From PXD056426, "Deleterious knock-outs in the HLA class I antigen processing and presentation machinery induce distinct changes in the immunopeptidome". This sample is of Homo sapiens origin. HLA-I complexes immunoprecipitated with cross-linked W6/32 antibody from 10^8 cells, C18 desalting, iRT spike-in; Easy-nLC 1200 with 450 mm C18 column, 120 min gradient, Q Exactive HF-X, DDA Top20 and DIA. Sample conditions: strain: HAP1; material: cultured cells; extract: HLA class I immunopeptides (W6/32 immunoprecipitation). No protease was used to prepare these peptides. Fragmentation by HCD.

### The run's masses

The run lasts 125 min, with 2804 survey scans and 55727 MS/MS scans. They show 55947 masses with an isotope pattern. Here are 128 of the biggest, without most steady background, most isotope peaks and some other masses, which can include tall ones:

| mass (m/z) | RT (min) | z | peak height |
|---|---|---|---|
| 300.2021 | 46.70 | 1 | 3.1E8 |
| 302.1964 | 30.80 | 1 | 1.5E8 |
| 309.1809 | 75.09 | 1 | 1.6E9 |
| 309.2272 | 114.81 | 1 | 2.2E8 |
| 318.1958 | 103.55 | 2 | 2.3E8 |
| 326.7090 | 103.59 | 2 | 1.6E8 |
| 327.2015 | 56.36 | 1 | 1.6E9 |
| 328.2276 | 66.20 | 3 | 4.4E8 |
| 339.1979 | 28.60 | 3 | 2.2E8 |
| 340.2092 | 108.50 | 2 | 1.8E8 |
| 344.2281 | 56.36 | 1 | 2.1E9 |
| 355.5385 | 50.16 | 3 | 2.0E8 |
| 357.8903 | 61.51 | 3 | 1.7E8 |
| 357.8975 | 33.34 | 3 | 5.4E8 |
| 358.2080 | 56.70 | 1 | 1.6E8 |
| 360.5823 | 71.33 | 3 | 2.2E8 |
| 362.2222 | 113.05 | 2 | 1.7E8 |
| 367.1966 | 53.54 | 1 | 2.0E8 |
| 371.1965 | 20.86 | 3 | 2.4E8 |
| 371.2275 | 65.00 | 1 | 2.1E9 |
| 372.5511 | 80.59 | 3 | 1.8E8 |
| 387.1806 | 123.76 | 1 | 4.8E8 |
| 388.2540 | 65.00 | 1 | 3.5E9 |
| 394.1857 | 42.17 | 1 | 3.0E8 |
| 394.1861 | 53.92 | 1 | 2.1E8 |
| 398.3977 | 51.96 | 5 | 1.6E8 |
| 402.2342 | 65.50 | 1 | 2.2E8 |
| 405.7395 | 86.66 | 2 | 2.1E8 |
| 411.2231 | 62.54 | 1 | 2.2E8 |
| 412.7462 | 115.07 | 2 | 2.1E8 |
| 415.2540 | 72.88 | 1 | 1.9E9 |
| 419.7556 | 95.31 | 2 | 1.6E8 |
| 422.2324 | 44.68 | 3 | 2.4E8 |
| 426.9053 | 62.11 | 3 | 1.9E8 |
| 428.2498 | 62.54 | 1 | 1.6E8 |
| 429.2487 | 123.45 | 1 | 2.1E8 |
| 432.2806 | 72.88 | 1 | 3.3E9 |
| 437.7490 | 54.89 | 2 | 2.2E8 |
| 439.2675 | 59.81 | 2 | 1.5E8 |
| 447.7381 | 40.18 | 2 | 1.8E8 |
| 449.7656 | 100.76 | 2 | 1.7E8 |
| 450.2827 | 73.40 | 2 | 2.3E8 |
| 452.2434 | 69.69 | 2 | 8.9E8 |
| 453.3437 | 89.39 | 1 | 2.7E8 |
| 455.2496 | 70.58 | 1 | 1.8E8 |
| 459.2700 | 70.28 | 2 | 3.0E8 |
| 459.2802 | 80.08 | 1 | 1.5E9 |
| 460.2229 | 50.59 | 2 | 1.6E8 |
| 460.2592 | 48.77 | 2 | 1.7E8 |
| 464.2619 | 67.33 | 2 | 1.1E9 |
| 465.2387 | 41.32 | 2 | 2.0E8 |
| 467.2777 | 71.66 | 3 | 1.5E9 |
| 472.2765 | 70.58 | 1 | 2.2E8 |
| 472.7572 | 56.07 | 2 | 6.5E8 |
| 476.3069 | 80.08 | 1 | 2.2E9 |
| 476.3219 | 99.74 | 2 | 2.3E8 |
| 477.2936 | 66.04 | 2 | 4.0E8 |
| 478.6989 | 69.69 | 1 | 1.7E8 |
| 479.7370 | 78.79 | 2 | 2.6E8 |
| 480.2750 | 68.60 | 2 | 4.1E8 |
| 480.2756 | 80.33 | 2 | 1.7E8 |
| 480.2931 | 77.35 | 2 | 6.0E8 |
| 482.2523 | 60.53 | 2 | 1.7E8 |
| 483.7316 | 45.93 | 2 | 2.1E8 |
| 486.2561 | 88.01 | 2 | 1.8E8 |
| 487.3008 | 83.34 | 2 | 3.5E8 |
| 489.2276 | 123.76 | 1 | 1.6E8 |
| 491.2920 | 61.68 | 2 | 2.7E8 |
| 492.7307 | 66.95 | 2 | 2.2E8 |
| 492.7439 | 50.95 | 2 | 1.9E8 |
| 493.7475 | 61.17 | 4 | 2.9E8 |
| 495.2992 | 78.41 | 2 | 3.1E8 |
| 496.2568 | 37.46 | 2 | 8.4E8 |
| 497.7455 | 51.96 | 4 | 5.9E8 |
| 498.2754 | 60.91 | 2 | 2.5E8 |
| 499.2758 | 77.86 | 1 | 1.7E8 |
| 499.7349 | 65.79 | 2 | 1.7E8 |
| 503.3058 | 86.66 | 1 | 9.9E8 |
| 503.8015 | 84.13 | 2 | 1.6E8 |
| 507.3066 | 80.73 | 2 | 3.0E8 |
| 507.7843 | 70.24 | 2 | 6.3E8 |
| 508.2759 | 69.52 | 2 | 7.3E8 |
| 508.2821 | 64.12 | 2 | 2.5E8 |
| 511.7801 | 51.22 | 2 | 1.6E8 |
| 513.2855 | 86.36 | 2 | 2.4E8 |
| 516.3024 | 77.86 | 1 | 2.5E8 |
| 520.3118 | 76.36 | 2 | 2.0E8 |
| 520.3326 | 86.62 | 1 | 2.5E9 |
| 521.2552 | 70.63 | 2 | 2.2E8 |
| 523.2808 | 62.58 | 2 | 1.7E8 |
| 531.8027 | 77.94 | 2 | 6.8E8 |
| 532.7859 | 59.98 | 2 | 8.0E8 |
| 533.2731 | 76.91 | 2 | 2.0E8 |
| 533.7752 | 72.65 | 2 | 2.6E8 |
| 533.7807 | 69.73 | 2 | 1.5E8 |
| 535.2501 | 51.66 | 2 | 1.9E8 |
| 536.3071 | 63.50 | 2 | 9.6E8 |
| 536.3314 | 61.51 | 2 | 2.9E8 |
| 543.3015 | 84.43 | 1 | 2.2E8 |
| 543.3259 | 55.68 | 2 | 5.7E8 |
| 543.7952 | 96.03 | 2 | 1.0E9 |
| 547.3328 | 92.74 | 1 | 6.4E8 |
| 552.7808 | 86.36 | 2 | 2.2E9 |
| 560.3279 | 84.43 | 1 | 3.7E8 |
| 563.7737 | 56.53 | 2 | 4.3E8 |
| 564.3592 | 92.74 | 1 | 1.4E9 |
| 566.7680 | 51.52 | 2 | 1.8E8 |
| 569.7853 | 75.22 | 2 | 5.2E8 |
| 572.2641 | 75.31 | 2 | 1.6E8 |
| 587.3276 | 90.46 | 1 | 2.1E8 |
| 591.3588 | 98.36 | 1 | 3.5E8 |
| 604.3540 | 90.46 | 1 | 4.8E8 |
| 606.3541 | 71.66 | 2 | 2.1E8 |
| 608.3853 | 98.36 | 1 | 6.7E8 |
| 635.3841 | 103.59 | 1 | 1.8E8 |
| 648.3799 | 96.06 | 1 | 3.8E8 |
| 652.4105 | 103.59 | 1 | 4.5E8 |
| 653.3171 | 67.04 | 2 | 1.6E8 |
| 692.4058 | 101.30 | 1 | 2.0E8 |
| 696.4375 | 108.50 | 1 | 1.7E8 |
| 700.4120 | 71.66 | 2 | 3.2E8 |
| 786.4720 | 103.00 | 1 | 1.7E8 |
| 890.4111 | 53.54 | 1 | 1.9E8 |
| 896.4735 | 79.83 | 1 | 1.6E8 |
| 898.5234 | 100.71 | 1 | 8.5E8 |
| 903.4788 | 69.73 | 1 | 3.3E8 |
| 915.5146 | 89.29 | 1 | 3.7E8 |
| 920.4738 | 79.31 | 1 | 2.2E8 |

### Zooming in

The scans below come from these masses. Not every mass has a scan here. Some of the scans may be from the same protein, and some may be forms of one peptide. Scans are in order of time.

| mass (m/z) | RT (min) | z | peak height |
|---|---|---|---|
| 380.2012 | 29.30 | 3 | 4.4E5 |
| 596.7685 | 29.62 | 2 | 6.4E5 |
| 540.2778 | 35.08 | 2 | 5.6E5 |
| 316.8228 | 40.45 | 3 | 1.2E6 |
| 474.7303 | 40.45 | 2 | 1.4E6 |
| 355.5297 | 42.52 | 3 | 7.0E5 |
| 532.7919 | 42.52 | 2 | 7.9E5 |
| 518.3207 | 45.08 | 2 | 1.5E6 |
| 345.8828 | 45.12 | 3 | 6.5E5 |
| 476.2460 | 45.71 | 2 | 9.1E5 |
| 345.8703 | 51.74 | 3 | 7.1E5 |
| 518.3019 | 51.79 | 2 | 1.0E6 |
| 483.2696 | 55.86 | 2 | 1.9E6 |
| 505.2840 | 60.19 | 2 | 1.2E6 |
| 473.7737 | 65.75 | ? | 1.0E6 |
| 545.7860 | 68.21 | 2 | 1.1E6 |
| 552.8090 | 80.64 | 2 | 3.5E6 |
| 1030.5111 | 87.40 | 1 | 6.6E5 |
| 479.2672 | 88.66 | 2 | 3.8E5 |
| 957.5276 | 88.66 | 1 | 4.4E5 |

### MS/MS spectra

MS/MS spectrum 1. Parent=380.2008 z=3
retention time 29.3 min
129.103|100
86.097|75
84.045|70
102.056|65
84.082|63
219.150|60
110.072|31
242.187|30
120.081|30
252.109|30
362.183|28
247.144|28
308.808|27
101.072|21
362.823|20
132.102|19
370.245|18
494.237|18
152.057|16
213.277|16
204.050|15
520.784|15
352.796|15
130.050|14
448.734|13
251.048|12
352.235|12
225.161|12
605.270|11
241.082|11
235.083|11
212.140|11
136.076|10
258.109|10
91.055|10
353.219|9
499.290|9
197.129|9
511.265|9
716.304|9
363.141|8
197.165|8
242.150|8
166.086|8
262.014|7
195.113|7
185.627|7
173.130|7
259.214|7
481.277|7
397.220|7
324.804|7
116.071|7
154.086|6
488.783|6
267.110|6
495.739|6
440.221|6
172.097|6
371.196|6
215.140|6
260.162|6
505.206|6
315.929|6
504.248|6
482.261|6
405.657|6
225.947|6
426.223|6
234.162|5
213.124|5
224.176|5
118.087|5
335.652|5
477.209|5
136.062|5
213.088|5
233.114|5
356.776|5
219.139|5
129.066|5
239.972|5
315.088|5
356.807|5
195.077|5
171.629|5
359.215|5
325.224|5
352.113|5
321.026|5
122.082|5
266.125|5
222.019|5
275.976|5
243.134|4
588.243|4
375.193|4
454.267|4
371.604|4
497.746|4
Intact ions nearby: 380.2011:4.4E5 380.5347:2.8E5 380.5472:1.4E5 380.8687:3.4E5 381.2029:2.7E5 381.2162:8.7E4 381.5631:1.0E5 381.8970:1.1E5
Best candidate: KLQEENHQL
Reliability: 99%
Next best: nothing close
From: RUN and FYVE domain-containing protein 2 (RUFY2, Q8WXA3)
Peaks accounted for: 84.045 = Imm-E-H2O | 84.082 = Imm-K-NH3 | 86.097 = Imm-L/I | 101.072 = Imm-Q | 102.056 = Imm-E | 110.072 = Imm-H | 132.102 = y1 | 185.627 = b3++ | 224.176 = b2-H2O | 225.161 = b2-NH3 | 242.150 = y2-H2O | 242.187 = b2 | 243.134 = y2-NH3 | 260.162 = y2 | 352.235 = b3-H2O | 353.219 = b3-NH3 | 370.245 = b3 | 371.196 = int(LQE) | 397.220 = y3 | 440.221 = b7++ | 481.277 = b4-H2O | 482.261 = b4-NH3 | 494.237 = y4-NH3 | 495.739 = b8-NH3++ | 499.290 = b4 | 504.248 = b8++ | 511.265 = y4

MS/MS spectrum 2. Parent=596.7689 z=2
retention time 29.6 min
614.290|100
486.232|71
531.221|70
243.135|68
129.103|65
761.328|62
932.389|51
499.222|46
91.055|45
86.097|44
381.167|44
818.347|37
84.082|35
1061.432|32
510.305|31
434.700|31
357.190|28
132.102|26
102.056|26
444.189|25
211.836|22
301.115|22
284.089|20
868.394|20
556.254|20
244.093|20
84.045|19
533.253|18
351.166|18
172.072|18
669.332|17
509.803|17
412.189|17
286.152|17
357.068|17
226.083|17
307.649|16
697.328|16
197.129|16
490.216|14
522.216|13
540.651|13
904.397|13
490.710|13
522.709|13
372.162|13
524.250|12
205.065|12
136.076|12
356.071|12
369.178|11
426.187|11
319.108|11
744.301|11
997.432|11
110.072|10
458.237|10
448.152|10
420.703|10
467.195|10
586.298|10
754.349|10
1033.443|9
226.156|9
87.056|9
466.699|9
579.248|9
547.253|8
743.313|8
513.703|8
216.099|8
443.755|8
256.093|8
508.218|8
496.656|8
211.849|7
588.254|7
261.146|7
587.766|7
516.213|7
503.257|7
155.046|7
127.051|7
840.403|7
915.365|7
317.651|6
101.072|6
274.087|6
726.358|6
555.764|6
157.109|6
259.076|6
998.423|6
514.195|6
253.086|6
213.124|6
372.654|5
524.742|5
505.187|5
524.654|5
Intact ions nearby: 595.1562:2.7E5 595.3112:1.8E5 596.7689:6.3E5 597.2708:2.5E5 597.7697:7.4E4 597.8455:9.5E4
Best candidate: REAEQM(+15.99)GNEL
Reliability: 99%
Next best: nothing close
From: Nuclear mitotic apparatus protein 1 (NUMA1, Q14980)
Peaks accounted for: 84.045 = Imm-E-H2O | 86.097 = Imm-L/I | 87.056 = Imm-N | 101.072 = Imm-Q | 102.056 = Imm-E | 132.102 = y1 | 172.072 = int(GN) | 205.065 = int(M(+15.99)G) | 216.099 = int(NE-CO) | 226.083 = int(NE-H2O) | 243.135 = y2-H2O | 244.093 = int(NE) | 261.146 = y2 | 286.152 = b2 | 301.115 = int(GNE) | 307.649 = b5++ | 319.108 = int(M(+15.99)GN) | 357.190 = b3 | 372.162 = b6-H2O++ | 372.654 = b6-NH3++ | 381.167 = b6++ | 448.152 = int(M(+15.99)GNE) | 458.237 = a4 | 466.699 = b8++ | 486.232 = b4 | 522.216 = b9-H2O++ | 522.709 = b9-NH3++ | 531.221 = b9++ | 579.248 = y5 | 586.298 = a5 | 587.766 = precursor-H2O++ | 588.254 = precursor-NH3++ | 614.290 = b5 | 697.328 = b6-CH4SO | 743.313 = b6-H2O | 744.301 = b6-NH3 | 754.349 = b7-CH4SO | 761.328 = b6 | 818.347 = b7 | 868.394 = b8-CH4SO | 904.397 = a8 | 915.365 = b8-NH3 | 932.389 = b8 | 997.432 = b9-CH4SO | 1033.443 = a9 | 1061.432 = b9

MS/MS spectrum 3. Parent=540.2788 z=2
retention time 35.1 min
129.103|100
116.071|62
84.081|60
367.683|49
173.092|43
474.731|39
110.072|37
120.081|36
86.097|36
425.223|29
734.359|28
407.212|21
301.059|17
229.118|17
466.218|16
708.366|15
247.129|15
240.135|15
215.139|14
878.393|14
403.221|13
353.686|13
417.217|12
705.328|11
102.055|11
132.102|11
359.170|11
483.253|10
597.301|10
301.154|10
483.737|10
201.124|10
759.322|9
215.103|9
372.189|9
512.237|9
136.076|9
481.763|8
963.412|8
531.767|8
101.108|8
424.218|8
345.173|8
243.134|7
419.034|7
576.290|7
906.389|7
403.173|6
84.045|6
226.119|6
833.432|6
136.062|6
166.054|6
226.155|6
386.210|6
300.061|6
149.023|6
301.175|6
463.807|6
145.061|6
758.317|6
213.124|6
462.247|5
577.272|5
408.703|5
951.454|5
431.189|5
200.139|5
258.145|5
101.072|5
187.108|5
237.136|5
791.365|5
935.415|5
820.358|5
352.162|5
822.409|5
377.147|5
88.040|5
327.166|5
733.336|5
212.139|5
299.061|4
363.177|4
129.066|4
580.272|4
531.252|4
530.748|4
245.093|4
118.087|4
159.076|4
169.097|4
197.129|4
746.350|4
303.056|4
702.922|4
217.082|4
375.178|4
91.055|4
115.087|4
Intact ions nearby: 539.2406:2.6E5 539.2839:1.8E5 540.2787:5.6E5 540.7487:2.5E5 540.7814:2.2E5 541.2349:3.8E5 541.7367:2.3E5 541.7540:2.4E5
Best candidate: KENPQHVDI
Reliability: 99%
Next best: nothing close
From: Endonuclease 8-like 3 (NEIL3, Q8TAT5)
Peaks accounted for: 84.045 = Imm-E-H2O | 84.081 = Imm-K-NH3 | 86.097 = Imm-L/I | 88.040 = Imm-D | 101.072 = Imm-Q | 101.108 = a1 | 102.055 = Imm-E | 110.072 = Imm-H | 132.102 = y1 | 226.119 = b4-H2O++ | 229.118 = y2-H2O | 240.135 = b2-H2O | 247.129 = y2 | 258.145 = b2 | 352.162 = int(HVD) | 359.170 = b6-NH3++ | 363.177 = int(PQH) | 367.683 = b6++ | 372.189 = b3 | 408.703 = b7-NH3++ | 417.217 = b7++ | 462.247 = int(PQHV) | 466.218 = b8-NH3++ | 474.731 = b8++ | 483.253 = y4 | 531.767 = precursor-NH3++ | 577.272 = int(PQHVD) | 580.272 = b5-NH3 | 597.301 = b5 | 708.366 = y6 | 734.359 = b6 | 822.409 = y7 | 833.432 = b7 | 951.454 = y8

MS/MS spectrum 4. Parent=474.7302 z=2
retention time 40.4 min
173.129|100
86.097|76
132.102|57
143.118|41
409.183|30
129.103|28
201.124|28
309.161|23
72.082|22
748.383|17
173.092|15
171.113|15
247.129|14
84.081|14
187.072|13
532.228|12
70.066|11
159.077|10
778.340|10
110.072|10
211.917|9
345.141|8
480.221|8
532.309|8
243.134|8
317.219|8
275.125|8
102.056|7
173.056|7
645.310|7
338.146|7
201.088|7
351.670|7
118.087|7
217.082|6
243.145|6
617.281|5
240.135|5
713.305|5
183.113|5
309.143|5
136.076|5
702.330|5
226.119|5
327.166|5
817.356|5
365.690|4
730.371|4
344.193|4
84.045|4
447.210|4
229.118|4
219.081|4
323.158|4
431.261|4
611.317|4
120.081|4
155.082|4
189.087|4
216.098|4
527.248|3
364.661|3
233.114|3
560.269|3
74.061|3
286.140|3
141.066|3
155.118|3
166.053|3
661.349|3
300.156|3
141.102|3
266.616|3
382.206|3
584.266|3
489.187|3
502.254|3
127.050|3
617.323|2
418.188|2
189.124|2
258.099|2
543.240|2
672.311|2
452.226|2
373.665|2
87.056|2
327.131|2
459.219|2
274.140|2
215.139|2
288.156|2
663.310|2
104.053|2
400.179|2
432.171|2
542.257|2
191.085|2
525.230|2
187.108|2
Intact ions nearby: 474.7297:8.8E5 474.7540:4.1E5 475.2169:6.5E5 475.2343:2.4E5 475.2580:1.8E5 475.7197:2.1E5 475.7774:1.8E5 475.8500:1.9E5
Best candidate: AEHHGIGDL
Reliability: 99%
Next best: nothing close
From: Treslin (TICRR, Q7Z2Z1)
Peaks accounted for: 84.045 = Imm-E-H2O | 86.097 = Imm-L/I | 102.056 = Imm-E | 110.072 = Imm-H | 132.102 = y1 | 173.092 = a2 | 201.088 = b2 | 229.118 = y2-H2O | 247.129 = y2 | 266.616 = b5++ | 286.140 = y3-H2O | 323.158 = b6++ | 338.146 = b3 | 351.670 = b7++ | 365.690 = y7-H2O++ | 400.179 = b8-H2O++ | 409.183 = b8++ | 532.228 = b5 | 611.317 = y6 | 645.310 = b6 | 702.330 = b7 | 730.371 = y7-H2O | 748.383 = y7 | 817.356 = b8

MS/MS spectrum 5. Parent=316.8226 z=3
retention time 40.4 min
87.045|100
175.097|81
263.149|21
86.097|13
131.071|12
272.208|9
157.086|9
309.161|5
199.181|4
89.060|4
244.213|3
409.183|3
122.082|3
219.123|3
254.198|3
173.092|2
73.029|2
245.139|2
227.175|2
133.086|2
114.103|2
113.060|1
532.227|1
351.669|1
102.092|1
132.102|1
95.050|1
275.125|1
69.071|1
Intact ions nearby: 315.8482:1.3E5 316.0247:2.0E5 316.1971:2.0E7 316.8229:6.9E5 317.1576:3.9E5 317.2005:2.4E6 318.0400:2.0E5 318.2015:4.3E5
Same neutral mass as scan 4, in a different charge state and at about the same time. The peaks in common include scan 4's b5, b7++, b8++ and y1.
Best candidate: AEHHGIGDL
Reliability: 90%
Next best: nothing close
From: Treslin (TICRR, Q7Z2Z1)
Peaks accounted for: 86.097 = Imm-L/I | 132.102 = y1 | 173.092 = a2 | 351.669 = b7++ | 409.183 = b8++ | 532.227 = b5

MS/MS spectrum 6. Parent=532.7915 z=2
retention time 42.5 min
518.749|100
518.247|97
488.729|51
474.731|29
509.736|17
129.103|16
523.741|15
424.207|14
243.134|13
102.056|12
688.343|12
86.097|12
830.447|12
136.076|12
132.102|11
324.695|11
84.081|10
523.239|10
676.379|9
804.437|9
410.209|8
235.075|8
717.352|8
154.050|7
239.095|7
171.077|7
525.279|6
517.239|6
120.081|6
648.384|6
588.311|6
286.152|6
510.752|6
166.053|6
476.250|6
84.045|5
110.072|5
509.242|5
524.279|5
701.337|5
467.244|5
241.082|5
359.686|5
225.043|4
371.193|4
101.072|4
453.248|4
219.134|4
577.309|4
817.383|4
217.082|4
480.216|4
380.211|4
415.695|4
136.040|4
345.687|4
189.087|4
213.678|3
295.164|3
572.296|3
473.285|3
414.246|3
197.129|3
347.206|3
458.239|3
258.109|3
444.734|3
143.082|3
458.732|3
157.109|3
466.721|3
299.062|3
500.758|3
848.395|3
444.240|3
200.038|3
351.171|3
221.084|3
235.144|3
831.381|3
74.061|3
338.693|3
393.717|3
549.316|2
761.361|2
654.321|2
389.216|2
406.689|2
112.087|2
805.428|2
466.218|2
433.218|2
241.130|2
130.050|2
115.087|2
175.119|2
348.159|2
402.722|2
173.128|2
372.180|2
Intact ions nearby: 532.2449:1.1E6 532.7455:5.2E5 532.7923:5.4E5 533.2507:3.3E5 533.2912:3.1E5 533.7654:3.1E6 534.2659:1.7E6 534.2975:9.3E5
Best candidate: REKYVQEL
Reliability: 90%
Next best: nothing close
From: Nuclear mitotic apparatus protein 1 (NUMA1, Q14980)
Peaks accounted for: 84.045 = Imm-E-H2O | 84.081 = Imm-K-NH3 | 86.097 = Imm-L/I | 101.072 = Imm-Q | 102.056 = Imm-E | 112.087 = Imm-R-NH3 | 132.102 = y1 | 136.076 = Imm-Y | 243.134 = y2-H2O | 286.152 = b2 | 338.693 = b5++ | 371.193 = y3-H2O | 372.180 = y3-NH3 | 393.717 = b6-H2O++ | 402.722 = b6++ | 414.246 = b3 | 458.239 = b7-H2O++ | 458.732 = b7-NH3++ | 467.244 = b7++ | 524.279 = precursor-NH3++ | 549.316 = a4 | 577.309 = b4 | 648.384 = a5 | 676.379 = b5 | 804.437 = b6

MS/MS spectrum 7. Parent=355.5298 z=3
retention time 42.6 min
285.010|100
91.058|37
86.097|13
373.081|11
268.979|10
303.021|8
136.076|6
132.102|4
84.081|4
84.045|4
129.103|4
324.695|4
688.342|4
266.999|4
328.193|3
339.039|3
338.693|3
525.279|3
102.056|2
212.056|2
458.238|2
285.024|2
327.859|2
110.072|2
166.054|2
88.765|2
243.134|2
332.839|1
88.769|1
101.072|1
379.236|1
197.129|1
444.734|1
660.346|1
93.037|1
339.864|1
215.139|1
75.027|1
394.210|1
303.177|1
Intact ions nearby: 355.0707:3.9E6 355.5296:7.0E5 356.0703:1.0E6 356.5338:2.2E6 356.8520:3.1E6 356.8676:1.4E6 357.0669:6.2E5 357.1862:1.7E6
Best candidate: REKYVQEL
Reliability: 85%
Next best: nothing close
From: Nuclear mitotic apparatus protein 1 (NUMA1, Q14980)
Peaks accounted for: 84.045 = Imm-E-H2O | 84.081 = Imm-K-NH3 | 86.097 = Imm-L/I | 101.072 = Imm-Q | 102.056 = Imm-E | 132.102 = y1 | 136.076 = Imm-Y | 243.134 = y2-H2O | 338.693 = b5++ | 394.210 = b6-NH3++ | 458.238 = b7-H2O++

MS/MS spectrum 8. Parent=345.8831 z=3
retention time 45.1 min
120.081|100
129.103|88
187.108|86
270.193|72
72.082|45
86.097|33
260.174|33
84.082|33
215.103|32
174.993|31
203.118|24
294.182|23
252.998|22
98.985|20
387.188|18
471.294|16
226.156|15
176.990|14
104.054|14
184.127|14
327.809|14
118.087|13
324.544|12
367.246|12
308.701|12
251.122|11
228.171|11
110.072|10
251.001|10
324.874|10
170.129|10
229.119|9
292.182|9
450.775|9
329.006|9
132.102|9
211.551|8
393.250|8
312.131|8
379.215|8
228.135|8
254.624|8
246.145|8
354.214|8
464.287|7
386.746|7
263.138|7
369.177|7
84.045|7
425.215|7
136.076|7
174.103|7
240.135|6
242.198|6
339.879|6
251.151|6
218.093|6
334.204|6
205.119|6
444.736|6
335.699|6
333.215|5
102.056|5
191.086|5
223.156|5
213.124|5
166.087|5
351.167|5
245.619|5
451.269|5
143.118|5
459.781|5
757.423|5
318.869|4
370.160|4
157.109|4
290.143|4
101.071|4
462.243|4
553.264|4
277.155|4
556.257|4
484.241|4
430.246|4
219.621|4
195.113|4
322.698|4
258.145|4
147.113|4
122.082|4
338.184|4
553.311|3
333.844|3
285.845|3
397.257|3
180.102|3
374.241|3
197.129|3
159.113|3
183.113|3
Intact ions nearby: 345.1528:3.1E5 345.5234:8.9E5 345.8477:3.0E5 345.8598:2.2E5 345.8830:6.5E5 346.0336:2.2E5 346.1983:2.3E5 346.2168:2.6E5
Best candidate: RLPPTPKQV
Reliability: 99%
Next best: nothing close
From: Treslin (TICRR, Q7Z2Z1)
Peaks accounted for: 72.082 = Imm-V | 84.045 = Imm-Q-NH3 | 84.082 = Imm-K-NH3 | 86.097 = Imm-L/I | 101.071 = Imm-Q | 118.087 = y1 | 184.127 = b3++ | 228.135 = y2-H2O | 229.119 = y2-NH3 | 242.198 = a2 | 246.145 = y2 | 270.193 = b2 | 322.698 = b6-H2O++ | 339.879 = precursor-H2O+++ | 354.214 = int(PKQ) | 367.246 = b3 | 374.241 = y3 | 386.746 = b7-H2O++ | 450.775 = b8-H2O++ | 451.269 = b8-NH3++ | 459.781 = b8++ | 471.294 = y4
Probably mixed in: KEEPSAVKF (3+, m/z 345.52): 166.087 = y1 | 258.145 = b2 | 294.182 = y2 | 387.188 = b3 | 393.250 = y3 | 464.287 = y4 | 484.241 = b4

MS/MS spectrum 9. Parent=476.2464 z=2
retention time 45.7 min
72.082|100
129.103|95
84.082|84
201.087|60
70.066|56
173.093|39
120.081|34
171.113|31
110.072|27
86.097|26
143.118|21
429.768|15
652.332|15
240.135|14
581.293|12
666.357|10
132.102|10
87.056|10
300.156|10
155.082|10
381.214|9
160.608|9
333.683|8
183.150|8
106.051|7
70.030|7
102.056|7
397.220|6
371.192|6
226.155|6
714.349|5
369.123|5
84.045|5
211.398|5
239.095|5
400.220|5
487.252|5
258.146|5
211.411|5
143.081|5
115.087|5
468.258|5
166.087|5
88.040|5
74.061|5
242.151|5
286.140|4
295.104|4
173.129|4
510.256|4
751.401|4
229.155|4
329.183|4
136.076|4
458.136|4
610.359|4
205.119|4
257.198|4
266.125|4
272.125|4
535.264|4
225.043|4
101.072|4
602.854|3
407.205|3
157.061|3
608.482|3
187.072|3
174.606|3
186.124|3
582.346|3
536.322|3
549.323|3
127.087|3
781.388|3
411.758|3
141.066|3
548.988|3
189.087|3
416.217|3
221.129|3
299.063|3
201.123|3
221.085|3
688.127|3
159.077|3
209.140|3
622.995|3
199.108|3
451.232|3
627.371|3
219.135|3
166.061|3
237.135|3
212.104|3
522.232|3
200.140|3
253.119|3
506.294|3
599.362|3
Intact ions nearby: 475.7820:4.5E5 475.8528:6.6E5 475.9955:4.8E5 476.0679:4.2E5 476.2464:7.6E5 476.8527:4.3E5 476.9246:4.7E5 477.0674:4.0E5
Best candidate: AEVAAEKSF
Reliability: 90%
Next best: nothing close
From: Pre-mRNA-splicing factor RBM22 (RBM22, Q9NW64)
Peaks accounted for: 72.082 = Imm-V | 84.045 = Imm-E-H2O | 84.082 = Imm-K-NH3 | 102.056 = Imm-E | 120.081 = Imm-F | 166.087 = y1 | 173.093 = a2 | 201.087 = b2 | 242.151 = int(VAA) | 253.119 = y2 | 272.125 = int(AAE) | 300.156 = b3 | 329.183 = int(AEK) | 371.192 = b4 | 381.214 = y3 | 400.220 = int(AAEK) | 416.217 = int(AEKS) | 510.256 = y4 | 581.293 = y5 | 652.332 = y6 | 751.401 = y7

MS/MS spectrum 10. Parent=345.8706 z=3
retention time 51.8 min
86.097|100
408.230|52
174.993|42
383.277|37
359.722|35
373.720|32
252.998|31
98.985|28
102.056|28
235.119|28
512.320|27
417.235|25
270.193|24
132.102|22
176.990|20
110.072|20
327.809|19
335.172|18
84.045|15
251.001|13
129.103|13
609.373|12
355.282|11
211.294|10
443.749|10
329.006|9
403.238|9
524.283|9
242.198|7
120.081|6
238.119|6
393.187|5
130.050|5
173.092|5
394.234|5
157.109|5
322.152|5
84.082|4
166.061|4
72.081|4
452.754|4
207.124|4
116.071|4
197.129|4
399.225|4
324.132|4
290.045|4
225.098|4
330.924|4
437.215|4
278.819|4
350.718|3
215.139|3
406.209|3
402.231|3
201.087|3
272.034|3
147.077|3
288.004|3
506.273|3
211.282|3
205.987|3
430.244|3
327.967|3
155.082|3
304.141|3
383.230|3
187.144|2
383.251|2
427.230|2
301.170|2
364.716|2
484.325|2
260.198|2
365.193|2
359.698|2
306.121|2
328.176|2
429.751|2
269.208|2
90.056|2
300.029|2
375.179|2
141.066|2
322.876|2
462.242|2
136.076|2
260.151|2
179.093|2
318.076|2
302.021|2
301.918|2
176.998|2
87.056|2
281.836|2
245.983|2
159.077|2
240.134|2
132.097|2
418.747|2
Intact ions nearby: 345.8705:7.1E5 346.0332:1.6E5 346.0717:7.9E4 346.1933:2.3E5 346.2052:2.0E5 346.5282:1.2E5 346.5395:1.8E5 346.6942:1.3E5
Best candidate: RILEPHSAL
Reliability: 99%
Next best: nothing close
From: Arginine vasopressin-induced protein 1 (AVPI1, Q5T686)
Peaks accounted for: 84.045 = Imm-E-H2O | 86.097 = Imm-L/I | 102.056 = Imm-E | 110.072 = Imm-H | 132.102 = y1 | 141.066 = int(SA-H2O) | 159.077 = int(SA) | 207.124 = int(PH-CO) | 225.098 = int(HS) | 235.119 = int(PH) | 242.198 = a2 | 270.193 = b2 | 304.141 = int(PHS-H2O) | 322.152 = int(PHS) | 355.282 = a3 | 364.716 = b6-H2O++ | 373.720 = b6++ | 383.277 = b3 | 393.187 = int(PHSA) | 408.230 = b7-H2O++ | 417.235 = b7++ | 427.230 = y4 | 443.749 = b8-H2O++ | 452.754 = b8++ | 484.325 = a4 | 506.273 = y5-H2O | 512.320 = b4 | 524.283 = y5 | 609.373 = b5

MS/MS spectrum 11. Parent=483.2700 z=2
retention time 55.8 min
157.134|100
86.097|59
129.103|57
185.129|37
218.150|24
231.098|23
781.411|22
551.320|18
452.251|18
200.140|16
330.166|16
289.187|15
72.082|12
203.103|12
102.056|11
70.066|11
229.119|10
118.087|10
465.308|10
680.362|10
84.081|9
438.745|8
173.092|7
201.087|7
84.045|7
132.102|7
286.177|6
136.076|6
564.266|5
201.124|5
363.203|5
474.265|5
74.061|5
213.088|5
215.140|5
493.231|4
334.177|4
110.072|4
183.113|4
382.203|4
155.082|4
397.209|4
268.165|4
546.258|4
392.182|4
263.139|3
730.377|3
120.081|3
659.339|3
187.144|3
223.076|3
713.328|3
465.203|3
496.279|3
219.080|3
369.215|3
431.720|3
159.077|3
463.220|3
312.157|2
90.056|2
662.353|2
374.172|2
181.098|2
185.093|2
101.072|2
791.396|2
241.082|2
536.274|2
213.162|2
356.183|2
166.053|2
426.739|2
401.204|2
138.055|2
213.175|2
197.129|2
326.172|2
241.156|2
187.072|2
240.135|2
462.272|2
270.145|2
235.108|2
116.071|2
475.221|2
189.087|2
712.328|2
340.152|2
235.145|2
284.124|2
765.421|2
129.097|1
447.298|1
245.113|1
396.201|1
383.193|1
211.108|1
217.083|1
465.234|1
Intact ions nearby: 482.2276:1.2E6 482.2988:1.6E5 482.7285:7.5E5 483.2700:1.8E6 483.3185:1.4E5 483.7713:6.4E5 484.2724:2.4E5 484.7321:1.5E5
Best candidate: ALTEVYAKA
Reliability: 99%
Next best: nothing close
From: Vigilin (HDLBP, Q00341)
Peaks accounted for: 72.082 = Imm-V | 74.061 = Imm-T | 84.045 = Imm-E-H2O | 84.081 = Imm-K-NH3 | 86.097 = Imm-L/I | 90.056 = y1 | 102.056 = Imm-E | 136.076 = Imm-Y | 157.134 = a2 | 185.129 = b2 | 187.144 = int(LT-CO) | 197.129 = int(LT-H2O) | 200.140 = y2-H2O | 201.124 = y2-NH3 | 203.103 = int(TE-CO) | 211.108 = int(EV-H2O) | 213.088 = int(TE-H2O) | 215.140 = int(LT) | 218.150 = y2 | 229.119 = int(EV) | 231.098 = int(TE) | 235.108 = int(YA) | 235.145 = int(VY-CO) | 263.139 = int(VY) | 268.165 = b3-H2O | 286.177 = b3 | 289.187 = y3 | 312.157 = int(TEV-H2O) | 330.166 = int(TEV) | 334.177 = int(VYA) | 363.203 = int(YAK) | 374.172 = int(EVY-H2O) | 382.203 = y7-H2O++ | 392.182 = int(EVY) | 397.209 = b4-H2O | 438.745 = b8++ | 452.251 = y4 | 462.272 = int(VYAK) | 463.220 = int(EVYA) | 474.265 = precursor-H2O++ | 493.231 = int(TEVY) | 496.279 = b5-H2O | 551.320 = y5 | 659.339 = b6-H2O | 662.353 = y6-H2O | 680.362 = y6 | 730.377 = b7-H2O | 781.411 = y7

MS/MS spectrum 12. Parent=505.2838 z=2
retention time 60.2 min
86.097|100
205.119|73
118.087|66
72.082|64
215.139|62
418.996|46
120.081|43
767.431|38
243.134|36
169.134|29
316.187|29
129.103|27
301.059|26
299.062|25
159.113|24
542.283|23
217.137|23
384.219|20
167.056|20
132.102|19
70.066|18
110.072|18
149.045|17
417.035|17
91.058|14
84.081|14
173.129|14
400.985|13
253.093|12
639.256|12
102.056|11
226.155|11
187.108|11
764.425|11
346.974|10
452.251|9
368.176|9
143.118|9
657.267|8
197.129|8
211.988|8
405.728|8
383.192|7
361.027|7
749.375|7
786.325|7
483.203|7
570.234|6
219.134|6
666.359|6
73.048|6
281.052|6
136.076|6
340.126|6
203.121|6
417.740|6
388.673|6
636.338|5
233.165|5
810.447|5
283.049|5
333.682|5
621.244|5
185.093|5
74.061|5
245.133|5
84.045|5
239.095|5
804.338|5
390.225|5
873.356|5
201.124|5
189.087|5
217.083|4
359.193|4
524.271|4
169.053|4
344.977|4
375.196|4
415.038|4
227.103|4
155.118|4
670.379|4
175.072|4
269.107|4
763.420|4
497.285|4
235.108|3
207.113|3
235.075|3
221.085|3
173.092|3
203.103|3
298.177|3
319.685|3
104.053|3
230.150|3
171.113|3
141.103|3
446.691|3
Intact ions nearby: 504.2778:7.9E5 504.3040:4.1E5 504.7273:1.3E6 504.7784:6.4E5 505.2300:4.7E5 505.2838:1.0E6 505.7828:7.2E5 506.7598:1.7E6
Best candidate: LEPKPEPSL
Reliability: 99%
Next best: nothing close
From: Biotin--protein ligase (HLCS, P50747)
Peaks accounted for: 70.066 = Imm-P | 84.045 = Imm-E-H2O | 84.081 = Imm-K-NH3 | 86.097 = Imm-L/I | 102.056 = Imm-E | 132.102 = y1 | 201.124 = y2-H2O | 215.139 = a2 | 219.134 = y2 | 243.134 = b2 | 298.177 = y3-H2O | 316.187 = y3 | 384.219 = y7++ | 452.251 = int(EPKP) | 524.271 = y5-H2O | 542.283 = y5 | 636.338 = int(PKPEPS) | 670.379 = y6 | 767.431 = y7

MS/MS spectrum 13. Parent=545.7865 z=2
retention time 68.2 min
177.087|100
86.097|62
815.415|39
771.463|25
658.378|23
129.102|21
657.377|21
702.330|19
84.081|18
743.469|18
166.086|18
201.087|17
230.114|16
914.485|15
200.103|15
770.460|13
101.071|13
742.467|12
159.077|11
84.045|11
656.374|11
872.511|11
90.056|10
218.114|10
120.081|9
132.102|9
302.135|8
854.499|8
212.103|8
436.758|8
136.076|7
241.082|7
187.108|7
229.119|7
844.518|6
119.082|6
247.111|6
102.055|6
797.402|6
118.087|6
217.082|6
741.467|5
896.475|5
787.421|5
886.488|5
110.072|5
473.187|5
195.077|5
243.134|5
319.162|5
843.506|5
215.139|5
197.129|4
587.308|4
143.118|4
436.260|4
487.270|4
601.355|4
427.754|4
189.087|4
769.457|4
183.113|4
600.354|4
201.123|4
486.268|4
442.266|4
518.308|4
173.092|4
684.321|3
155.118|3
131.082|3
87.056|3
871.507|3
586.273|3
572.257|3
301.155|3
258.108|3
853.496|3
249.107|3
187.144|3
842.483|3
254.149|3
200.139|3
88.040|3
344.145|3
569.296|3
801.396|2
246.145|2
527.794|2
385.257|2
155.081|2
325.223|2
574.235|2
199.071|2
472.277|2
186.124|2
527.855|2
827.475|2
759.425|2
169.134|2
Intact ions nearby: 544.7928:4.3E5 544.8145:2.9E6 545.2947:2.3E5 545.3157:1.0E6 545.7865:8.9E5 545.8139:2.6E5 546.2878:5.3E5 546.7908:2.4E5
Best candidate: KTIEDDLVSA
Reliability: 99%
Next best: nothing close
From: Pseudouridylate synthase 1 homolog (PUS1, Q9Y606)
Peaks accounted for: 84.045 = Imm-E-H2O | 84.081 = Imm-K-NH3 | 86.097 = Imm-L/I | 88.040 = Imm-D | 90.056 = y1 | 102.055 = Imm-E | 159.077 = y2-H2O | 177.087 = y2 | 325.223 = b3-H2O | 344.145 = int(DDL) | 472.277 = b4 | 473.187 = int(IEDD) | 569.296 = b5-H2O | 587.308 = b5 | 684.321 = b6-H2O | 702.330 = b6 | 787.421 = a7 | 797.402 = b7-H2O | 815.415 = b7 | 886.488 = a8 | 896.475 = b8-H2O | 914.485 = b8

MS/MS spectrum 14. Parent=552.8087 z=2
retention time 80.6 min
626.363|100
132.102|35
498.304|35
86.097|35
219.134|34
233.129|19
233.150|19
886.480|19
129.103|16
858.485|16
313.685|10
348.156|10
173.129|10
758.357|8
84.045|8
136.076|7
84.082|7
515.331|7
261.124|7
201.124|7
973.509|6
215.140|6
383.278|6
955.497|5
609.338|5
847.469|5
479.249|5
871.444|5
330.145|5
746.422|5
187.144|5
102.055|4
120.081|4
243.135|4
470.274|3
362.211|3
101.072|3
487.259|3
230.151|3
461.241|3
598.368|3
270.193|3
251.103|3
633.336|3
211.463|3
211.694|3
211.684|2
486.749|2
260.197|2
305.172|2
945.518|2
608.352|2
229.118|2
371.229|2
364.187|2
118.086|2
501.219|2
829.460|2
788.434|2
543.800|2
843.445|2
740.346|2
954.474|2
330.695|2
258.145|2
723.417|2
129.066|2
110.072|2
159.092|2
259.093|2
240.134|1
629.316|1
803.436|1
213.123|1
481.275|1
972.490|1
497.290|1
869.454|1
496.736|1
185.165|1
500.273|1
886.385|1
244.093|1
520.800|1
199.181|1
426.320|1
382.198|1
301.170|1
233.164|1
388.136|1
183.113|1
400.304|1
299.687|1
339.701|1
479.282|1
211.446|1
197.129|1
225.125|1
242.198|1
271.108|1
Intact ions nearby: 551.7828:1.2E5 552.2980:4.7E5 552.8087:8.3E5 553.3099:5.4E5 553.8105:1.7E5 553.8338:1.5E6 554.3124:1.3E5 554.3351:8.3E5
Best candidate: RILDQPYSL
Reliability: 99%
Next best: nothing close
From: FHF complex subunit HOOK-interacting protein 2B (FHIP2B, Q86V87)
Peaks accounted for: 84.045 = Imm-Q-NH3 | 86.097 = Imm-L/I | 101.072 = Imm-Q | 132.102 = y1 | 136.076 = Imm-Y | 201.124 = y2-H2O | 219.134 = y2 | 229.118 = int(LD) | 233.129 = int(PY-CO) | 242.198 = a2 | 244.093 = int(DQ) | 251.103 = int(YS) | 261.124 = int(PY) | 270.193 = b2 | 305.172 = b5-NH3++ | 313.685 = b5++ | 330.145 = int(PYS-H2O) | 348.156 = int(PYS) | 362.211 = b6++ | 364.187 = y3-H2O | 382.198 = y3 | 383.278 = b3 | 461.241 = y4-H2O | 479.249 = y4 | 481.275 = b4-NH3 | 487.259 = b8++ | 498.304 = b4 | 543.800 = precursor-H2O++ | 598.368 = a5 | 608.352 = b5-H2O | 609.338 = b5-NH3 | 626.363 = b5 | 723.417 = b6 | 858.485 = a7 | 869.454 = b7-NH3 | 886.480 = b7 | 945.518 = a8 | 955.497 = b8-H2O | 973.509 = b8

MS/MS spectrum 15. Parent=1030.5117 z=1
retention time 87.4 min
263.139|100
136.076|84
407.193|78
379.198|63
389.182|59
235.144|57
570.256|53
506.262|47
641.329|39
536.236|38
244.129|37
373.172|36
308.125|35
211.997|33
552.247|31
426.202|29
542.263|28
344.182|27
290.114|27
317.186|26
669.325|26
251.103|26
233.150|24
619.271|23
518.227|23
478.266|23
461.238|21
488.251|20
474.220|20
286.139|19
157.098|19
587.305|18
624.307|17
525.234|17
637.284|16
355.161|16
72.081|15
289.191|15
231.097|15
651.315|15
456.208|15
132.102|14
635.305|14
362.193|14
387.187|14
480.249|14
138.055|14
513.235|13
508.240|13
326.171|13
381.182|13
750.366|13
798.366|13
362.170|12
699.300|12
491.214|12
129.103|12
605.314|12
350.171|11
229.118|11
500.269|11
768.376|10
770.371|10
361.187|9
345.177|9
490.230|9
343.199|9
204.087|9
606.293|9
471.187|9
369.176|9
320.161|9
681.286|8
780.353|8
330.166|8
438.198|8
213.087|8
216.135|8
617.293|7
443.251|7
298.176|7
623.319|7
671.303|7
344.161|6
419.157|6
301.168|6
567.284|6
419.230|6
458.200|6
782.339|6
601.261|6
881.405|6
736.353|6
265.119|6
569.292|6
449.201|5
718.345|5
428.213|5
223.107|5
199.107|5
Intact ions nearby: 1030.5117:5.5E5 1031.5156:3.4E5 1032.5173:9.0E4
Best candidate: YVYSGVETL
Reliability: 99%
Next best: nothing close
From: Endonuclease 8-like 3 (NEIL3, Q8TAT5)
Peaks accounted for: 72.081 = Imm-V | 132.102 = y1 | 136.076 = Imm-Y | 233.150 = y2 | 235.144 = a2 | 244.129 = int(SGV) | 263.139 = b2 | 286.139 = int(GVE) | 290.114 = int(YSG-H2O) | 308.125 = int(YSG) | 330.166 = int(VET) | 344.182 = y3-H2O | 350.171 = int(VYS) | 362.193 = y3 | 373.172 = int(SGVE) | 387.187 = int(GVET) | 407.193 = int(VYSG) | 426.202 = b3 | 443.251 = y4-H2O | 500.269 = y5-H2O | 513.235 = b4 | 542.263 = a5 | 552.247 = b5-H2O | 570.256 = b5 | 587.305 = y6-H2O | 605.314 = y6 | 641.329 = a6 | 651.315 = b6-H2O | 669.325 = b6 | 750.366 = y7-H2O | 768.376 = y7 | 770.371 = a7 | 780.353 = b7-H2O | 798.366 = b7 | 881.405 = b8-H2O

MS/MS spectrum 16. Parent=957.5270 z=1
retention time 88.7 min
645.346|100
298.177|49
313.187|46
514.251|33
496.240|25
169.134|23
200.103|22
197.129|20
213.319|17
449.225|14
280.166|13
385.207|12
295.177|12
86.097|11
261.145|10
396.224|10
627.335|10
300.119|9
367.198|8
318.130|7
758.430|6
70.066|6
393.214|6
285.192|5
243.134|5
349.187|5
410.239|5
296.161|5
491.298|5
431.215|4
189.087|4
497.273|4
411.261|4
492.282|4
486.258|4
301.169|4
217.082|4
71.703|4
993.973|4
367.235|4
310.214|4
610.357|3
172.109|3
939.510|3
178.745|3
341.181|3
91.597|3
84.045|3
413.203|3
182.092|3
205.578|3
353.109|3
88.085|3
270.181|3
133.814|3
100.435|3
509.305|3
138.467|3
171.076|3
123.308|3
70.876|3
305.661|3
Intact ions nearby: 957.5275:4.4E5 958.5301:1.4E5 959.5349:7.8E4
Best candidate: QAIPVTSEL
Reliability: 99%
Next best: nothing close
From: Phospholipid-transporting ATPase ID (ATP8B2, P98198)
Peaks accounted for: 70.066 = Imm-P | 84.045 = Imm-E-H2O | 86.097 = Imm-L/I | 169.134 = int(PV-CO) | 171.076 = int(TS-H2O) | 172.109 = a2 | 189.087 = int(TS) | 197.129 = int(PV) | 200.103 = b2 | 217.082 = int(SE) | 243.134 = y2-H2O | 261.145 = y2 | 280.166 = int(PVT-H2O) | 285.192 = a3 | 298.177 = int(PVT) | 300.119 = int(TSE-H2O) | 310.214 = int(IPV) | 313.187 = b3 | 318.130 = int(TSE) | 385.207 = int(PVTS) | 393.214 = b4-NH3 | 410.239 = b4 | 411.261 = int(IPVT) | 431.215 = y4-H2O | 449.225 = y4 | 491.298 = b5-H2O | 492.282 = b5-NH3 | 509.305 = b5 | 514.251 = int(PVTSE) | 610.357 = b6 | 627.335 = y6-H2O | 645.346 = y6 | 758.430 = y7 | 939.510 = precursor-H2O

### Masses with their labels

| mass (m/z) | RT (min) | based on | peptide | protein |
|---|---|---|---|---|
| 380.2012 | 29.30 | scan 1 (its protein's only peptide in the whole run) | KLQEENHQL | RUFY2 (rests on one peptide) |
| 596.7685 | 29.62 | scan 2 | REAEQM(+15.99)GNEL | NUMA1 |
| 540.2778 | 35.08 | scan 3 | KENPQHVDI | NEIL3 |
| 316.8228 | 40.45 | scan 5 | AEHHGIGDL | TICRR |
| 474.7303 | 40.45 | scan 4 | AEHHGIGDL | TICRR |
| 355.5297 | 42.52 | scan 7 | REKYVQEL | NUMA1 |
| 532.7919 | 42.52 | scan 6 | REKYVQEL | NUMA1 |
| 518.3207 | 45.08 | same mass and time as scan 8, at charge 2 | RLPPTPKQV | TICRR |
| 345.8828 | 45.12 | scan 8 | RLPPTPKQV | TICRR |
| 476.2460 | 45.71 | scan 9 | AEVAAEKSF | RBM22 |
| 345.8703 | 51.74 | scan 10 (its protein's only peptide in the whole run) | RILEPHSAL | AVPI1 (rests on one peptide) |
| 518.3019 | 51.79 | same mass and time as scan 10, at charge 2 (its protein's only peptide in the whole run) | RILEPHSAL | AVPI1 (rests on one peptide) |
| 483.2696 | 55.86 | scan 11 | ALTEVYAKA | HDLBP |
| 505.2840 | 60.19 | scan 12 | LEPKPEPSL | HLCS |
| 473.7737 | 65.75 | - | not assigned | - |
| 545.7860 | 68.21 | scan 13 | KTIEDDLVSA | PUS1 |
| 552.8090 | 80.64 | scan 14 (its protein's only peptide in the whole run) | RILDQPYSL | FHIP2B (rests on one peptide) |
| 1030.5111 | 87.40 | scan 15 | YVYSGVETL | NEIL3 |
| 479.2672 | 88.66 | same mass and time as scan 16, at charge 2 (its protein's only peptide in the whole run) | QAIPVTSEL | ATP8B2 (rests on one peptide) |
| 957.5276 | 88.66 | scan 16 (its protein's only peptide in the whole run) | QAIPVTSEL | ATP8B2 (rests on one peptide) |

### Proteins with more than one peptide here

- Scans 2, 6 and 7: 2 peptides of Nuclear mitotic apparatus protein 1 (NUMA1, Q14980). These scans cover residues 972-981 and 1473-1480 of its 2115 residues.
- Scans 3 and 15: 2 peptides of Endonuclease 8-like 3 (NEIL3, Q8TAT5). These scans cover residues 71-79 and 281-289 of its 605 residues.
- Scans 4, 5 and 8: 2 peptides of Treslin (TICRR, Q7Z2Z1). These scans cover residues 180-188 and 1470-1478 of its 1910 residues.